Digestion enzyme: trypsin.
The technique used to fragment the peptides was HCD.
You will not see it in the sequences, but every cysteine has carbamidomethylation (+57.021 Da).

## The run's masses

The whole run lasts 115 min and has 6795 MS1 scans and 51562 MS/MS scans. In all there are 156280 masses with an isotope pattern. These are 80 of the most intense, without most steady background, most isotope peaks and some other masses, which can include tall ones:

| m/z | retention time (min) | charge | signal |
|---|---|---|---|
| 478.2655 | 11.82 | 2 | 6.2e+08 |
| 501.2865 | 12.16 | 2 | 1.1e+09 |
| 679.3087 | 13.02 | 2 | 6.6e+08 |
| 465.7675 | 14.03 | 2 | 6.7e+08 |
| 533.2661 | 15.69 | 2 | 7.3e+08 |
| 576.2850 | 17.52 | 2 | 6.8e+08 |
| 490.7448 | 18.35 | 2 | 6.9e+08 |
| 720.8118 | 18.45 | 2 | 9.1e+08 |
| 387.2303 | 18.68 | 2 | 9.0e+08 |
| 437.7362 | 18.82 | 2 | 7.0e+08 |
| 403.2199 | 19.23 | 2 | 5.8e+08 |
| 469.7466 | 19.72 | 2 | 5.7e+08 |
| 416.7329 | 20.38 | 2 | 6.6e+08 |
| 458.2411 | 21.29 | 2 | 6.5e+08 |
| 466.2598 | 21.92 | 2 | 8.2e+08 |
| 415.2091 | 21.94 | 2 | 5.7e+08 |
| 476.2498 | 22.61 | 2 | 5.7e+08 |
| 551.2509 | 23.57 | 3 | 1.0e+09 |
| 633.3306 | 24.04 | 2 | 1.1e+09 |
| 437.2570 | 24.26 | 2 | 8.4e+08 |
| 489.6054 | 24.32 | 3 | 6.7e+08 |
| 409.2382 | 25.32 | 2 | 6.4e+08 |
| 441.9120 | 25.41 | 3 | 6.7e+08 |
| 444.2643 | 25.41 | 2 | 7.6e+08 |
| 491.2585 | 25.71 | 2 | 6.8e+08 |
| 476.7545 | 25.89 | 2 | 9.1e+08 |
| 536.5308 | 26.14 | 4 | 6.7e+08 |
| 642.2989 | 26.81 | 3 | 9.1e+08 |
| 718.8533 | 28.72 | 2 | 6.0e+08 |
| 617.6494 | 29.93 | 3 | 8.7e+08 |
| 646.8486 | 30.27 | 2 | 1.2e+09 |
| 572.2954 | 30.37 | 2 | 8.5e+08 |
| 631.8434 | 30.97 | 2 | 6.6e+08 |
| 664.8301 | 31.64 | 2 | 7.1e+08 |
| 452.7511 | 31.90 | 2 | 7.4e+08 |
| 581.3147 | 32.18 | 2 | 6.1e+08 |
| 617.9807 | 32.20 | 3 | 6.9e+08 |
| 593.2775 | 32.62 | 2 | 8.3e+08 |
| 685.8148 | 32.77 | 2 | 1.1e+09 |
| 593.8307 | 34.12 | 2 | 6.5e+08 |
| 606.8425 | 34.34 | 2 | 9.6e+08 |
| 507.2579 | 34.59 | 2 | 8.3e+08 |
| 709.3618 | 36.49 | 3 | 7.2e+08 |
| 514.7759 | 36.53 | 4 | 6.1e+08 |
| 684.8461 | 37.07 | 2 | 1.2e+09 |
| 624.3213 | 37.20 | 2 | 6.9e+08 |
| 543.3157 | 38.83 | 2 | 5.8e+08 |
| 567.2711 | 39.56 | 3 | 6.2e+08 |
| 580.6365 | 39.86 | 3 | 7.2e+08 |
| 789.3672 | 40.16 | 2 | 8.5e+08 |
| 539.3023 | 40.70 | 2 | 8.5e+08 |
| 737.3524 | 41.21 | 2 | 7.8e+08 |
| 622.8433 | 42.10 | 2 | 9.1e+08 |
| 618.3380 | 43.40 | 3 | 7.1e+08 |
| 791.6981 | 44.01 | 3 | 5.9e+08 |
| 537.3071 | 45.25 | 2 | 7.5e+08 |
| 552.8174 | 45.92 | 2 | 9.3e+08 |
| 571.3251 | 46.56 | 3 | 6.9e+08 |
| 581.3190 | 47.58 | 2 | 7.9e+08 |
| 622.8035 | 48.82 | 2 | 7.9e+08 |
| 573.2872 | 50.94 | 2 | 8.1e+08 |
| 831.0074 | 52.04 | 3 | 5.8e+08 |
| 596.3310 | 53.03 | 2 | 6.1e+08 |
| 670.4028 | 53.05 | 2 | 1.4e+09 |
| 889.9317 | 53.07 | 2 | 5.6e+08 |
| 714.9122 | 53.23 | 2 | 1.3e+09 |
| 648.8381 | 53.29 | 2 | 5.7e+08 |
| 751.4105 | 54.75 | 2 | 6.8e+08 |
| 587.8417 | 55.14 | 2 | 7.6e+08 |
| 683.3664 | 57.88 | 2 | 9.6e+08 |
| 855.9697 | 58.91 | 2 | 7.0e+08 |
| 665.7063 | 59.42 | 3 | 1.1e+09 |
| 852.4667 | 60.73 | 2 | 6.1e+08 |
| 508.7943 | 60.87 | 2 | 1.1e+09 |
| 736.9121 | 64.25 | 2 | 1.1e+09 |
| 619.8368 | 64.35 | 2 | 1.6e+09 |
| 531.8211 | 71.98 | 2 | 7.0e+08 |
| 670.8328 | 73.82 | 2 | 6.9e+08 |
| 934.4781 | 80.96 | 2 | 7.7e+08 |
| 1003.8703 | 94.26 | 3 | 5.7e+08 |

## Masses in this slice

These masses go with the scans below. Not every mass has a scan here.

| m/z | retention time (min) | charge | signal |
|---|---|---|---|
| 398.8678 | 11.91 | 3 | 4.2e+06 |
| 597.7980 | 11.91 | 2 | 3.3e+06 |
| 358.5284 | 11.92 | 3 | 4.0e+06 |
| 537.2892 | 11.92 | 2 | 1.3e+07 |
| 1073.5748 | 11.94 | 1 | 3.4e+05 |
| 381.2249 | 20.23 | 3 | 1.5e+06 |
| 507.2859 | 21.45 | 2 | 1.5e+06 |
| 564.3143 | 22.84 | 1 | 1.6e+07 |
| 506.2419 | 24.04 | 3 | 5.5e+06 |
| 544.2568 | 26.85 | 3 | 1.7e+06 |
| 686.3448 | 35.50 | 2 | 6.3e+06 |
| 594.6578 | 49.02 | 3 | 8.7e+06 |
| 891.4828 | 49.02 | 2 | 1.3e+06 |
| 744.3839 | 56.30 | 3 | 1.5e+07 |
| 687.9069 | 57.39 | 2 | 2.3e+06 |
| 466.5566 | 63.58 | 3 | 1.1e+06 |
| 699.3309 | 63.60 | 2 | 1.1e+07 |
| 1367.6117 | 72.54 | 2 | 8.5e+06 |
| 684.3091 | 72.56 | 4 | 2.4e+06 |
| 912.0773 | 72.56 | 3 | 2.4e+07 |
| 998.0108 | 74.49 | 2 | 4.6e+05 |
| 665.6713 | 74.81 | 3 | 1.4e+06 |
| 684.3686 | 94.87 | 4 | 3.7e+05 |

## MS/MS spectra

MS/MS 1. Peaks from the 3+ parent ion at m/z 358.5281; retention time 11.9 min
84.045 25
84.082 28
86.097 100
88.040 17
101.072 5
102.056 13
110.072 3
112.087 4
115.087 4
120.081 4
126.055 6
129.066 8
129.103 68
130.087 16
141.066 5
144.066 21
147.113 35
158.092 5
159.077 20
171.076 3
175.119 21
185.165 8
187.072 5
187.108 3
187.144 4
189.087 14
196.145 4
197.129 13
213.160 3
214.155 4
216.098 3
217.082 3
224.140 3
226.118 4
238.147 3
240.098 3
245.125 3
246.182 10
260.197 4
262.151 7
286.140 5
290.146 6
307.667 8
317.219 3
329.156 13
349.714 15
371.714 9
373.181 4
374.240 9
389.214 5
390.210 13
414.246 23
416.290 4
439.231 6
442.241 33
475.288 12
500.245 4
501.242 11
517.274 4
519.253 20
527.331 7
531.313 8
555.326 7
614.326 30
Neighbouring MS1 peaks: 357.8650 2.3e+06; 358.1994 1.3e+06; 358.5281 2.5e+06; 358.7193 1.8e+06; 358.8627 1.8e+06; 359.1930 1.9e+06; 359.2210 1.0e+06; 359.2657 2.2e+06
Suggested sequence: RDGLIEQSR
How sure: 99%
Annotated peaks: 86.097 imm L/I, 442.241 b4, 614.326 y5-H2O, 84.045 imm E-H2O, 414.246 a4, 175.119 y1, 519.253 y4, 88.040 imm D, 390.210 y3, 102.056 imm E, 329.156 b3, 501.242 y4-H2O, 307.667 y5-H2O^2, 262.151 y2, 527.331 a5, 555.326 b5, 158.092 y1-NH3, 101.072 imm Q, 286.140 internal-DGL, 112.087 imm R-NH3, 373.181 y3-NH3, 245.125 y2-NH3

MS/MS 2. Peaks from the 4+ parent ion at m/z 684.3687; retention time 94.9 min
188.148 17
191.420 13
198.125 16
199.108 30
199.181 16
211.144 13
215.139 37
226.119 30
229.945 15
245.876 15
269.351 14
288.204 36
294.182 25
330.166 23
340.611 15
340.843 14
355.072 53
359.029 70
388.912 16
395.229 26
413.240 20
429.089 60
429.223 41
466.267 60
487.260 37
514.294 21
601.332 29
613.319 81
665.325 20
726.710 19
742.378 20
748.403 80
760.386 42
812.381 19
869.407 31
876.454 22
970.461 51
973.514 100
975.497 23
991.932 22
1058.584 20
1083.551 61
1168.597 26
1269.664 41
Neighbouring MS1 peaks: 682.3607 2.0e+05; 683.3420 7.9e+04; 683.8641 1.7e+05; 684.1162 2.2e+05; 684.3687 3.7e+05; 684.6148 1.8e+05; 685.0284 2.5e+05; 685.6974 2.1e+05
Suggested sequence: TIDVTAFAHLAELIYTPQFSPEIR as its M+2 isotope
How sure: 90%
Annotated peaks: 973.514 y8, 748.403 y6, 1269.664 b12, 487.260 y8^2, 215.139 b2, 288.204 y2, 601.332 y5, 330.166 b3, 876.454 y7, 514.294 y4

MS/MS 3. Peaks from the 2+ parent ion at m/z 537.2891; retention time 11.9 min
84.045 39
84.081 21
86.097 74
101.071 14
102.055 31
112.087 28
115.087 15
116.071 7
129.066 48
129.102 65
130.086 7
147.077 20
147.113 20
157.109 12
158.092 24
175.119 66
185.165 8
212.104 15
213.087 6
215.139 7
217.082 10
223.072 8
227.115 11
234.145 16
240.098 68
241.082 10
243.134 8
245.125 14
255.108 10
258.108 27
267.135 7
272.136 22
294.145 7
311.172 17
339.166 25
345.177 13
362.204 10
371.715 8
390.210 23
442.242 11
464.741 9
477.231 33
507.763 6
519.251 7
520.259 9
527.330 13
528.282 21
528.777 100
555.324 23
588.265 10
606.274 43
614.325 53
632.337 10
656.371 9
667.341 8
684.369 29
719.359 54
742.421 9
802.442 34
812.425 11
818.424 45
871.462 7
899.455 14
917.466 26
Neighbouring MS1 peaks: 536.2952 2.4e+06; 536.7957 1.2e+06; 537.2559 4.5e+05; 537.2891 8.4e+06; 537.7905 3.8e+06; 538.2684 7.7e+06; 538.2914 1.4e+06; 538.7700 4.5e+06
The same neutral mass as scan 1, in a different charge state and at about the same time. Shared peaks include scan 1's b4, b5, y1, y3 and y4.
Suggested sequence: RDGLIEQSR
How sure: 99%
Annotated peaks: 528.777 precursor-NH3^2, 86.097 imm L/I, 240.098 internal-EQ-H2O, 175.119 y1, 614.325 y5-H2O, 84.045 imm E-H2O, 802.442 y7, 102.055 imm E, 684.369 b6, 112.087 imm R-NH3, 258.108 internal-EQ, 917.466 y8, 158.092 y1-NH3, 390.210 y3, 555.324 b5, 272.136 b2, 528.282 precursor-H2O^2, 899.455 b8, 245.125 y2-NH3, 101.071 imm Q, 527.330 a5, 157.109 y1-H2O, 442.242 b4, 812.425 b7, 255.108 b2-NH3, 632.337 y5, 656.371 a6, 243.134 internal-IE, 667.341 b6-NH3, 215.139 internal-IE-CO, 519.251 y4, 871.462 a8

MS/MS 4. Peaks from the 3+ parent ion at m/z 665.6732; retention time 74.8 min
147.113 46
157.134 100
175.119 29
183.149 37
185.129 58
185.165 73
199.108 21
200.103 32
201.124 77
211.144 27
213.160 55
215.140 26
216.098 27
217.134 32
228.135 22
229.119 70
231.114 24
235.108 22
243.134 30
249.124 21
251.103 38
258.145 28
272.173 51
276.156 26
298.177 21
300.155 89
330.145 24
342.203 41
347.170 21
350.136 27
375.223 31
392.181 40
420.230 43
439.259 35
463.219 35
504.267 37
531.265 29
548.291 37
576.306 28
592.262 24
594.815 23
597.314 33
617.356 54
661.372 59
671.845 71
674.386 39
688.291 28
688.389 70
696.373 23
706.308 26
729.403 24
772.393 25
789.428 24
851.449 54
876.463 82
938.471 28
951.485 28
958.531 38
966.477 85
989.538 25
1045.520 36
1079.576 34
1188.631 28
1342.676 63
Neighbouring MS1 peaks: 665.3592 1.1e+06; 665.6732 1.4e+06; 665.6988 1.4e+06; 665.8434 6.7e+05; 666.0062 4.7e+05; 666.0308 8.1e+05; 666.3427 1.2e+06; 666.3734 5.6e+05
Suggested sequence: EFAQETPLLDYALEVEK
How sure: 99%
Annotated peaks: 966.477 y8, 688.389 y6, 617.356 y5, 851.449 y7, 147.113 y1, 342.203 internal-LLD, 392.181 internal-LDY, 504.267 y4, 463.219 internal-LDYA, 439.259 internal-PLLD, 1079.576 y9, 375.223 y3, 688.291 b6-H2O, 258.145 y2-H2O, 350.136 internal-DYA, 706.308 b6, 276.156 y2, 330.145 b3-H2O, 347.170 internal-FAQ, 249.124 a2

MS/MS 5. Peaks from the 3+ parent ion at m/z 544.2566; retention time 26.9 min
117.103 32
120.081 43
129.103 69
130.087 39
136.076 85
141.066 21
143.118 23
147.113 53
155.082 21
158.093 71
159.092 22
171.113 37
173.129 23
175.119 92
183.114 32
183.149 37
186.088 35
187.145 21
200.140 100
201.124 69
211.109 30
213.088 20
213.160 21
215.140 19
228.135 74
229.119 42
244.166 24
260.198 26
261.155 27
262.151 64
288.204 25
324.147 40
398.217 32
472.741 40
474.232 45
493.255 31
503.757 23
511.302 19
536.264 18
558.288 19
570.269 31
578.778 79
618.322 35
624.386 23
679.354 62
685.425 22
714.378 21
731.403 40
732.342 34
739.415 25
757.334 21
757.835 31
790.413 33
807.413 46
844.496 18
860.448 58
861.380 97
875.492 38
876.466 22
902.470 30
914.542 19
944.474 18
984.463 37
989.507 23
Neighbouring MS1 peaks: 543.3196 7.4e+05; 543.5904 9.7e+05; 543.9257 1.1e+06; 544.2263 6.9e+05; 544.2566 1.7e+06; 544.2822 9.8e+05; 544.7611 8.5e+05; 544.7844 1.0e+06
Suggested sequence: VQMDPDHQSVNGFR as its M+1 isotope
How sure: 99%
Annotated peaks: 200.140 a2, 175.119 y1, 578.778 y10^2, 228.135 b2, 158.093 y1-NH3, 679.354 y6, 807.413 y7, 120.081 imm F, 472.741 y8^2, 493.255 y4, 570.269 y10-NH3^2, 757.835 y13-NH3^2 iso1, 211.109 b2-NH3, 757.334 y13-NH3^2, 944.474 y8

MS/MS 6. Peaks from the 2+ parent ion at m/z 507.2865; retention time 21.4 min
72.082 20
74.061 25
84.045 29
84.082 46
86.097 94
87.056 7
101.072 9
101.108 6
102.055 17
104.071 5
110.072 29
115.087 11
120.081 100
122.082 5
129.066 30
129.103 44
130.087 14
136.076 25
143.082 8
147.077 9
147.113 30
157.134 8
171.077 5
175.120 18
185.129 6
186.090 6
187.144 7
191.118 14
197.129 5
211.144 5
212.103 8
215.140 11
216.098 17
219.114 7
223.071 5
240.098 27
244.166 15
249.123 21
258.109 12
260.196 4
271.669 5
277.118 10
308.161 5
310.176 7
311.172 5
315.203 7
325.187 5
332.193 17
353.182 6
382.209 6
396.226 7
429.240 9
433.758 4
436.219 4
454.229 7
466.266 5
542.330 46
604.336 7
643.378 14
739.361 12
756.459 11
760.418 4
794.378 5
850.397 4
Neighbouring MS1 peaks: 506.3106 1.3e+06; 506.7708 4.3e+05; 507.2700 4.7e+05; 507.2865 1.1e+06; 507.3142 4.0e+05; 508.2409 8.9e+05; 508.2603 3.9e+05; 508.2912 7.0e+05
Suggested sequence: EQLTPLGQK
How sure: 99%
Annotated peaks: 86.097 imm L/I, 84.082 imm K-NH3, 542.330 y5, 129.103 y1-H2O, 147.113 y1, 84.045 imm E-H2O, 240.098 b2-H2O, 74.061 imm T, 102.055 a1, 332.193 y3, 130.087 y1-NH3, 643.378 y6, 258.109 b2, 756.459 y7, 101.072 imm Q, 454.229 b4-H2O, 396.226 internal-PLGQ, 101.108 imm K, 353.182 b3-H2O, 271.669 y5^2, 433.758 y8-H2O^2

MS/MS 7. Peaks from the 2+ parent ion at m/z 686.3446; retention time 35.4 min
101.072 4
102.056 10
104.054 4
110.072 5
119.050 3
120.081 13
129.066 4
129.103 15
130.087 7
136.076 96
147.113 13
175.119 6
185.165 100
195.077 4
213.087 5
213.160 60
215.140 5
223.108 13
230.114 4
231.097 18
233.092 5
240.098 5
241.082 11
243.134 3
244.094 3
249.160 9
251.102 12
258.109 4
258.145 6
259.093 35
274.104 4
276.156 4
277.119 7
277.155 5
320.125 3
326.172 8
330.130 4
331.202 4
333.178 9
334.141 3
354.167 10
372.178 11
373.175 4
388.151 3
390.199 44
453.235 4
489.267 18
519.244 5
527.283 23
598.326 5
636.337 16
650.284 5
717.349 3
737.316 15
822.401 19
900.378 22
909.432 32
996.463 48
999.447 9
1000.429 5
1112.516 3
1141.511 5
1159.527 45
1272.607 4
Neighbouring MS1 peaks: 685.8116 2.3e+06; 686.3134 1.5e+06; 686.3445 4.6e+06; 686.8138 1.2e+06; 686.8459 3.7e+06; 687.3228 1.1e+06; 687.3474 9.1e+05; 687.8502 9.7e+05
Suggested sequence: VLYSSGEFVGGEK
How sure: 99%
Annotated peaks: 185.165 a2, 136.076 imm Y, 213.160 b2, 996.463 y10, 1159.527 y11, 390.199 y4, 909.432 y9, 822.401 y8, 489.267 y5, 636.337 y6, 129.103 y1-H2O, 120.081 imm F, 223.108 internal-YS-CO, 147.113 y1, 251.102 internal-YS, 102.056 imm E, 249.160 internal-LY-CO, 333.178 y3, 130.087 y1-NH3, 277.119 internal-EF, 258.145 y2-H2O, 277.155 internal-LY, 1141.511 y11-H2O, 233.092 internal-YS-H2O, 276.156 y2, 274.104 internal-SGE, 373.175 y4-NH3, 1272.607 y12, 244.094 internal-GGE, 334.141 internal-GEF
Likely interfering peptide: EEIVYSMENEK, 2+, precursor 685.81. Ions: 259.093 b2, 372.178 b3, 519.244 y4, 650.284 y5, 737.316 y6, 900.378 y7, 999.447 y8

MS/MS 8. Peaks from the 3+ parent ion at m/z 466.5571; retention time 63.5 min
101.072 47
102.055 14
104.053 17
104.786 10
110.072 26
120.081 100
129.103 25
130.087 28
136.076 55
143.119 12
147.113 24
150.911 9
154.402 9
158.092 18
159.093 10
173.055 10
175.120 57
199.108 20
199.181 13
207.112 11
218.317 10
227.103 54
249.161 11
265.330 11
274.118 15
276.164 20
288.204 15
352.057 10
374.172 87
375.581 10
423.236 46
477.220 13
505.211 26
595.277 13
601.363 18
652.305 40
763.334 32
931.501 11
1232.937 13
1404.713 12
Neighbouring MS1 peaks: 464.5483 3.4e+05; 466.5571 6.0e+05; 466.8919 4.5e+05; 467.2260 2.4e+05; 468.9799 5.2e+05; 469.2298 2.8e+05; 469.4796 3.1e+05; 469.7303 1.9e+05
Suggested sequence: PEFMIQGGDFTR
How sure: 99%
Annotated peaks: 120.081 imm F, 374.172 b3, 175.120 y1, 227.103 b2, 101.072 imm Q, 423.236 y3, 652.305 y6, 763.334 y7-NH3, 505.211 b4, 199.108 a2, 276.164 y2, 158.092 y1-NH3, 104.053 imm M, 102.055 imm E, 477.220 a4, 595.277 y5, 173.055 internal-GD

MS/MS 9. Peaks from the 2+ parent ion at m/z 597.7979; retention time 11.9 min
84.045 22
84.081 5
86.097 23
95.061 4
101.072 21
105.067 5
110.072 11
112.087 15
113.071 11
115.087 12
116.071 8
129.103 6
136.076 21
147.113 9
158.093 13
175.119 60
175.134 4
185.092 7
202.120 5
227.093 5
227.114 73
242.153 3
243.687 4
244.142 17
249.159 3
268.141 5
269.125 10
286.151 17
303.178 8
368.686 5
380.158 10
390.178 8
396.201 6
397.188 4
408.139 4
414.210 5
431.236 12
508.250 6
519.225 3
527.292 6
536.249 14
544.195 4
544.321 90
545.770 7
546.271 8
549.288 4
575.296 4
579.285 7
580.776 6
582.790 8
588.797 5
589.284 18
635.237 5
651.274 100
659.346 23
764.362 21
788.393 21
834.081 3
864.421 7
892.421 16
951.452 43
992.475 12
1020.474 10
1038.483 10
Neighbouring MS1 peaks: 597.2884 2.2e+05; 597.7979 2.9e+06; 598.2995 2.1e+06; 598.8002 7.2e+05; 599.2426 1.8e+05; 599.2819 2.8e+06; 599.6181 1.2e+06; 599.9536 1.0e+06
Suggested sequence: SRYEDIQQR
How sure: 99%
Annotated peaks: 651.274 b5, 544.321 y4, 227.114 b2-NH3, 175.119 y1, 951.452 y7, 659.346 y5, 86.097 imm L/I, 84.045 imm E-H2O, 788.393 y6, 101.072 imm Q, 136.076 imm Y, 764.362 b6, 589.284 precursor-NH3^2, 286.151 y2-NH3, 244.142 b2, 892.421 b7, 112.087 imm R-NH3, 536.249 b4, 158.093 y1-NH3, 992.475 a8, 431.236 y3, 1020.474 b8, 546.271 y8-NH3^2 iso1, 303.178 y2, 390.178 b3-NH3, 545.770 y8-NH3^2, 864.421 a7, 527.292 y4-NH3, 508.250 a4, 588.797 precursor-H2O^2, 414.210 y3-NH3, 408.139 internal-YED, 519.225 b4-NH3

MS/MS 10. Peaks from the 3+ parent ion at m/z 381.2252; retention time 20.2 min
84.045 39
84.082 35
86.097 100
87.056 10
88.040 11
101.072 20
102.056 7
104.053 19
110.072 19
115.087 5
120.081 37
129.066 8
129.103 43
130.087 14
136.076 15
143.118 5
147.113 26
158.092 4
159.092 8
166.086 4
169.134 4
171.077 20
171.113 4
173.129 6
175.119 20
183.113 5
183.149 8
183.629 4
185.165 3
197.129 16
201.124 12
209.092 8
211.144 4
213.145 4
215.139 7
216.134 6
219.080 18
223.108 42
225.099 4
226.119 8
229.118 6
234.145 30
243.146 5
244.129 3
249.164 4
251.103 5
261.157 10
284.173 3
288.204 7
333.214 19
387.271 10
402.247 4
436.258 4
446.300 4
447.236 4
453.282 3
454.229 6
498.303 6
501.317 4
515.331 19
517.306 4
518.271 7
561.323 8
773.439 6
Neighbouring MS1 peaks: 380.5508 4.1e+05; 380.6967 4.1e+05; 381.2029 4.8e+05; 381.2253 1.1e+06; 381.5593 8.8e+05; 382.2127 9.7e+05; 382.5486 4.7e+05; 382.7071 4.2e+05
Suggested sequence: NKPLQDIVSK
How sure: 99%
Annotated peaks: 86.097 imm L/I, 129.103 y1-H2O, 84.045 imm Q-NH3, 84.082 imm K-NH3, 234.145 y2, 147.113 y1, 101.072 imm Q, 333.214 y3, 130.087 y1-NH3, 88.040 imm D, 87.056 a1, 561.323 y5, 226.119 b2-NH3, 215.139 y4-NH3^2, 454.229 internal-PLQD, 216.134 y2-H2O, 243.146 b2, 436.258 b4-NH3, 446.300 y4, 453.282 b4

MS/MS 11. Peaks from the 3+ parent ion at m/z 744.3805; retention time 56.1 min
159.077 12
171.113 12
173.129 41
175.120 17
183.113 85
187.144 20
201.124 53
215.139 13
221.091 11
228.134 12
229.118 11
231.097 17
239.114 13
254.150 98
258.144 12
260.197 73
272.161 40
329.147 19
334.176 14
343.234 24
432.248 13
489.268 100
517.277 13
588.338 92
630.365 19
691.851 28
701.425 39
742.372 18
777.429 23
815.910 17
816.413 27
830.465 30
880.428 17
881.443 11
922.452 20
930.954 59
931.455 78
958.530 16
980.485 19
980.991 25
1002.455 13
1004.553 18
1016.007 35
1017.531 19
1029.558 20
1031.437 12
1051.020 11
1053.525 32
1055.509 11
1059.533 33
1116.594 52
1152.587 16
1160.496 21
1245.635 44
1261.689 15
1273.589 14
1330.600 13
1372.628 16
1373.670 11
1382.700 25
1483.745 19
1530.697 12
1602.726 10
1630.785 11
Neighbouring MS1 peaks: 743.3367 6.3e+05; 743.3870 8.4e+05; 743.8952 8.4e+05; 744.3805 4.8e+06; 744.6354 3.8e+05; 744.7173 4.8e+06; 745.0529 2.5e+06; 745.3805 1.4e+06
Suggested sequence: LSAVTEFTHESAQEIVGGDLK
How sure: 99%
Annotated peaks: 489.268 y5, 254.150 b3-H2O, 588.338 y6, 183.113 b2-H2O, 931.455 y17^2 iso1, 260.197 y2, 930.954 y17^2, 201.124 b2, 1116.594 y11, 1245.635 y12, 173.129 a2, 272.161 b3, 701.425 y7, 1016.007 y19^2, 1059.533 y20^2, 830.465 y8, 691.851 y13^2, 816.413 y15^2 iso1, 1382.700 y13, 980.991 y18^2 iso1, 922.452 y17-NH3^2, 1029.558 y10, 1483.745 y14, 980.485 y18^2, 329.147 internal-AQE, 742.372 y14^2, 815.910 y15^2, 880.428 y16^2, 231.097 internal-TE, 958.530 y9, 239.114 internal-TH, 432.248 y4, 171.113 internal-AV, 1530.697 b14, 258.144 internal-SAV, 159.077 internal-SA, 229.118 internal-DL, 1051.020 y20-NH3^2

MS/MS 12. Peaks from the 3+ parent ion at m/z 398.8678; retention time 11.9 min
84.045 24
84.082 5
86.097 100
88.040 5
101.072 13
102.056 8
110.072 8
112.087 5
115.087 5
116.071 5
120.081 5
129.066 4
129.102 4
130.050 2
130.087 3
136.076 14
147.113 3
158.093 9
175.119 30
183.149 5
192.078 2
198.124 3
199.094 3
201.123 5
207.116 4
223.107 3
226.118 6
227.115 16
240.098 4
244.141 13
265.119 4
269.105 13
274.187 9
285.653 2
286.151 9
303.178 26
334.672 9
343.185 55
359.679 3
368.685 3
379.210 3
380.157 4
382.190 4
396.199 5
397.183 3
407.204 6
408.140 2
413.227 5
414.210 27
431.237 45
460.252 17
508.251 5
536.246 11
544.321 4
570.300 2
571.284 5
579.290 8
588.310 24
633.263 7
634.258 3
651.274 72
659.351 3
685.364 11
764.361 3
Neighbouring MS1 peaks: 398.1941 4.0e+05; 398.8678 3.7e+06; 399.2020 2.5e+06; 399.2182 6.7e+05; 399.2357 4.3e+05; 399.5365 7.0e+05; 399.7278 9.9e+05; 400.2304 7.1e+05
The same neutral mass as scan 9, at another charge and at about the same time. The peaks in common include scan 9's b4, b5, b6, y1, y2, y3, y4 and y5.
Suggested sequence: SRYEDIQQR
How sure: 99%
Annotated peaks: 86.097 imm L/I, 651.274 b5, 431.237 y3, 175.119 y1, 414.210 y3-NH3, 303.178 y2, 84.045 imm E-H2O, 227.115 b2-NH3, 136.076 imm Y, 101.072 imm Q, 244.141 b2, 536.246 b4, 286.151 y2-NH3, 158.093 y1-NH3, 102.056 imm E, 633.263 b5-H2O, 407.204 b3, 112.087 imm R-NH3, 413.227 y3-H2O, 508.251 a4, 88.040 imm D, 544.321 y4, 764.361 b6, 379.210 a3, 659.351 y5, 408.140 internal-YED

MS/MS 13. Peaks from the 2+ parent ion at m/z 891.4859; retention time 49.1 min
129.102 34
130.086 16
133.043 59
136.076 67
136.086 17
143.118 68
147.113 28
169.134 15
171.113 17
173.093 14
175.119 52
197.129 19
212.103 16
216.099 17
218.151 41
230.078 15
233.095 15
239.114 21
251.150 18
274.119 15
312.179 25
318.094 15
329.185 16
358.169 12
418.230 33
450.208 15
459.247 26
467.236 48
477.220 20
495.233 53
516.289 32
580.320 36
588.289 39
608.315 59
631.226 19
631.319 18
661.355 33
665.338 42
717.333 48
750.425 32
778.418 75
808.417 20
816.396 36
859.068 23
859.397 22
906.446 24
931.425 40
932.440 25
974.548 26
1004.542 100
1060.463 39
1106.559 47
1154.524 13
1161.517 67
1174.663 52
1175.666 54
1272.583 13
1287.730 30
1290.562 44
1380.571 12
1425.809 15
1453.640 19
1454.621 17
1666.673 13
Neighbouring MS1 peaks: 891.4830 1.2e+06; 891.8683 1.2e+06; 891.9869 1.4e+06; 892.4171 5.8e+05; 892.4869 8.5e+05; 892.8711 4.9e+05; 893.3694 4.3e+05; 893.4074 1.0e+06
Suggested sequence: AGQTHLGLPVFGSVAEAK
How sure: 99%
Annotated peaks: 1004.542 y10, 778.418 b8, 608.315 b6, 1175.666 y12 iso1, 495.233 b5, 1174.663 y12, 467.236 a5, 665.338 b7, 218.151 y2, 580.320 a6, 129.102 y1-H2O, 661.355 y7, 418.230 y4, 750.425 a8, 1287.730 y13, 147.113 y1, 974.548 b10, 239.114 b3-H2O, 477.220 b5-H2O, 808.417 y8, 329.185 y3-H2O, 130.086 y1-NH3, 358.169 b4

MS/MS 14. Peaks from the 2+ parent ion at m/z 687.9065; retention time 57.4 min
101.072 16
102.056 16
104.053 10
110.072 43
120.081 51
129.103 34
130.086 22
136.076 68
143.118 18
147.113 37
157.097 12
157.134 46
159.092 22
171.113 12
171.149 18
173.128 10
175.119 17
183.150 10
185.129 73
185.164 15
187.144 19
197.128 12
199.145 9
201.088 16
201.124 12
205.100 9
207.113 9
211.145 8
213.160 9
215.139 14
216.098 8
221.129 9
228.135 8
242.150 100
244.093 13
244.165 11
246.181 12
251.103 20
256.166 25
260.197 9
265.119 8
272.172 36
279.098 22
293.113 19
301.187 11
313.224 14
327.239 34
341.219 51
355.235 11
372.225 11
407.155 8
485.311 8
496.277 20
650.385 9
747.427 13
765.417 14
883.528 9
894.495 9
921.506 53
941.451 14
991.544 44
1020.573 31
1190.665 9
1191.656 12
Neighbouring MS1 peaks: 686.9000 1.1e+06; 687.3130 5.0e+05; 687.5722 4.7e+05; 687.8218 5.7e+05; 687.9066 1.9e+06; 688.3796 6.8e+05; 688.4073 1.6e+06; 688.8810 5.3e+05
Suggested sequence: IAGLVGVDQYLVK
How sure: 99%
Annotated peaks: 242.150 b3, 185.129 b2, 136.076 imm Y, 921.506 y8, 341.219 internal-AGLV, 157.134 a2, 147.113 y1, 129.103 y1-H2O, 327.239 a4, 1020.573 y9, 256.166 internal-VGV, 130.086 y1-NH3, 101.072 imm Q, 765.417 y6, 246.181 y2, 355.235 b4, 650.385 y5, 407.155 internal-DQY

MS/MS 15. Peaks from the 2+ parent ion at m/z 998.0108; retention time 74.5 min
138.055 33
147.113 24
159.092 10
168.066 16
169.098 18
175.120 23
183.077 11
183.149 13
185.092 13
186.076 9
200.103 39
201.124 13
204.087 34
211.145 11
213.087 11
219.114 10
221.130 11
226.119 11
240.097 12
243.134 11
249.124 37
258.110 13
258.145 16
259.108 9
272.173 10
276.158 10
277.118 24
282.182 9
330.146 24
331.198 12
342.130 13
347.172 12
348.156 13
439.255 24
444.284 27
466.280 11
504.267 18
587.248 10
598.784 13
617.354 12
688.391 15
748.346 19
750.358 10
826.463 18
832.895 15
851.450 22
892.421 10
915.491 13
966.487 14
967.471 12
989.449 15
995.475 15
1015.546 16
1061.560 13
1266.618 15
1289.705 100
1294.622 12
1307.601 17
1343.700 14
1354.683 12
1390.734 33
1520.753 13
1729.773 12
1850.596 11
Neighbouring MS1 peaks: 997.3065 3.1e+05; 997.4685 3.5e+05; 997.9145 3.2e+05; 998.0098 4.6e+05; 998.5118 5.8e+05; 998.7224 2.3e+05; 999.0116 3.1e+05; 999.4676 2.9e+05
The same neutral mass as scan 4, at another charge and at about the same time. Recurring here: scan 4's y1, y2, y4, y5, y6, y7 and y8.
Suggested sequence: EFAQETPLLDYALEVEK
How sure: 90%
Annotated peaks: 1289.705 y11, 249.124 a2, 1390.734 y12, 439.255 internal-PLLD, 330.146 b3-H2O, 277.118 b2, 147.113 y1, 851.450 y7, 504.267 y4, 1307.601 b11, 258.145 y2-H2O, 688.391 y6, 966.487 y8, 348.156 b3, 1061.560 y9-H2O, 347.172 internal-FAQ, 617.354 y5, 587.248 b5-H2O, 276.158 y2, 259.108 b2-H2O

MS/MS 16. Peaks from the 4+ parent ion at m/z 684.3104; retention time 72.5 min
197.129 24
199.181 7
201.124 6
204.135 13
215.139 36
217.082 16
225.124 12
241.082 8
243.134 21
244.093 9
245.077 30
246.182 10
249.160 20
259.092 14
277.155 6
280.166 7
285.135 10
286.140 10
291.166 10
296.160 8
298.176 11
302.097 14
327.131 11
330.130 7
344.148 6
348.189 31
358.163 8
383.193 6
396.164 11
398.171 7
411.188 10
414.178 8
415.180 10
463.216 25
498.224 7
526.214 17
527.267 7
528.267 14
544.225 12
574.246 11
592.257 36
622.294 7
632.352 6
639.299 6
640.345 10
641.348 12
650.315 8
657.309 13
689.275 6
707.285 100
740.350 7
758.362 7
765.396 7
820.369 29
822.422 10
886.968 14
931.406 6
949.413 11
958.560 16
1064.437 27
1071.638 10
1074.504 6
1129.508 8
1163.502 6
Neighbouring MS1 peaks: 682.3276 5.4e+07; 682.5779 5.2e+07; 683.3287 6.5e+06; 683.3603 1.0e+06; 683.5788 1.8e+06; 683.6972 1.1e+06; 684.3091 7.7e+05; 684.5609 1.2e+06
Suggested sequence: EIADDLTDQQLEEAVDEIDEDGSGK
How sure: 99%
Annotated peaks: 707.285 y7, 215.139 a2, 592.257 y6, 348.189 y4, 245.077 internal-DE, 820.369 y8, 1064.437 y10, 463.216 y5, 243.134 b2, 526.214 b5-H2O, 217.082 internal-TD, 302.097 internal-ADD, 259.092 internal-EE, 204.135 y2, 657.309 b6, 544.225 b5, 225.124 b2-H2O, 574.246 y6-H2O, 949.413 y9, 415.180 internal-IADD, 286.140 internal-AVD, 291.166 y3, 411.188 b4-H2O, 244.093 internal-DQ, 358.163 internal-DEI, 1129.508 b10, 296.160 b3-H2O, 241.082 internal-EE-H2O, 330.130 internal-EEA, 758.362 b7, 740.350 b7-H2O, 639.299 b6-H2O, 1163.502 y11, 689.275 y7-H2O, 344.148 internal-DDL

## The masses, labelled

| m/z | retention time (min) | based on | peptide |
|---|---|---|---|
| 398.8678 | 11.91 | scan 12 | SRYEDIQQR |
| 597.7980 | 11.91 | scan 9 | SRYEDIQQR |
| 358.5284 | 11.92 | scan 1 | RDGLIEQSR |
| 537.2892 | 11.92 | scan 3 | RDGLIEQSR |
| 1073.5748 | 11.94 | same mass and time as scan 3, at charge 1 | RDGLIEQSR |
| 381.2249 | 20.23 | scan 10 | NKPLQDIVSK |
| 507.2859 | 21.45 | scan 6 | EQLTPLGQK |
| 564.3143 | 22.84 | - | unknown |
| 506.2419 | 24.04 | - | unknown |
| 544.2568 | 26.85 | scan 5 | VQMDPDHQSVNGFR as its M+1 isotope |
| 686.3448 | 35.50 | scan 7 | VLYSSGEFVGGEK |
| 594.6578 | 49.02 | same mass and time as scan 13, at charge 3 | AGQTHLGLPVFGSVAEAK |
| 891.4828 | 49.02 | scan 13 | AGQTHLGLPVFGSVAEAK |
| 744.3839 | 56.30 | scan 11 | LSAVTEFTHESAQEIVGGDLK |
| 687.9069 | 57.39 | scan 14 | IAGLVGVDQYLVK |
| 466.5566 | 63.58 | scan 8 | PEFMIQGGDFTR |
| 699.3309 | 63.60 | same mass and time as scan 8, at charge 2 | PEFMIQGGDFTR |
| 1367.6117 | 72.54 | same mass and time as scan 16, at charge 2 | EIADDLTDQQLEEAVDEIDEDGSGK |
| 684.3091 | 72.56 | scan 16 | EIADDLTDQQLEEAVDEIDEDGSGK |
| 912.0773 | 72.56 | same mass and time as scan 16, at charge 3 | EIADDLTDQQLEEAVDEIDEDGSGK |
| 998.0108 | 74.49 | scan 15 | EFAQETPLLDYALEVEK |
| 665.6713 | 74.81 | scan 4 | EFAQETPLLDYALEVEK |
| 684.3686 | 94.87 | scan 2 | TIDVTAFAHLAELIYTPQFSPEIR as its M+2 isotope |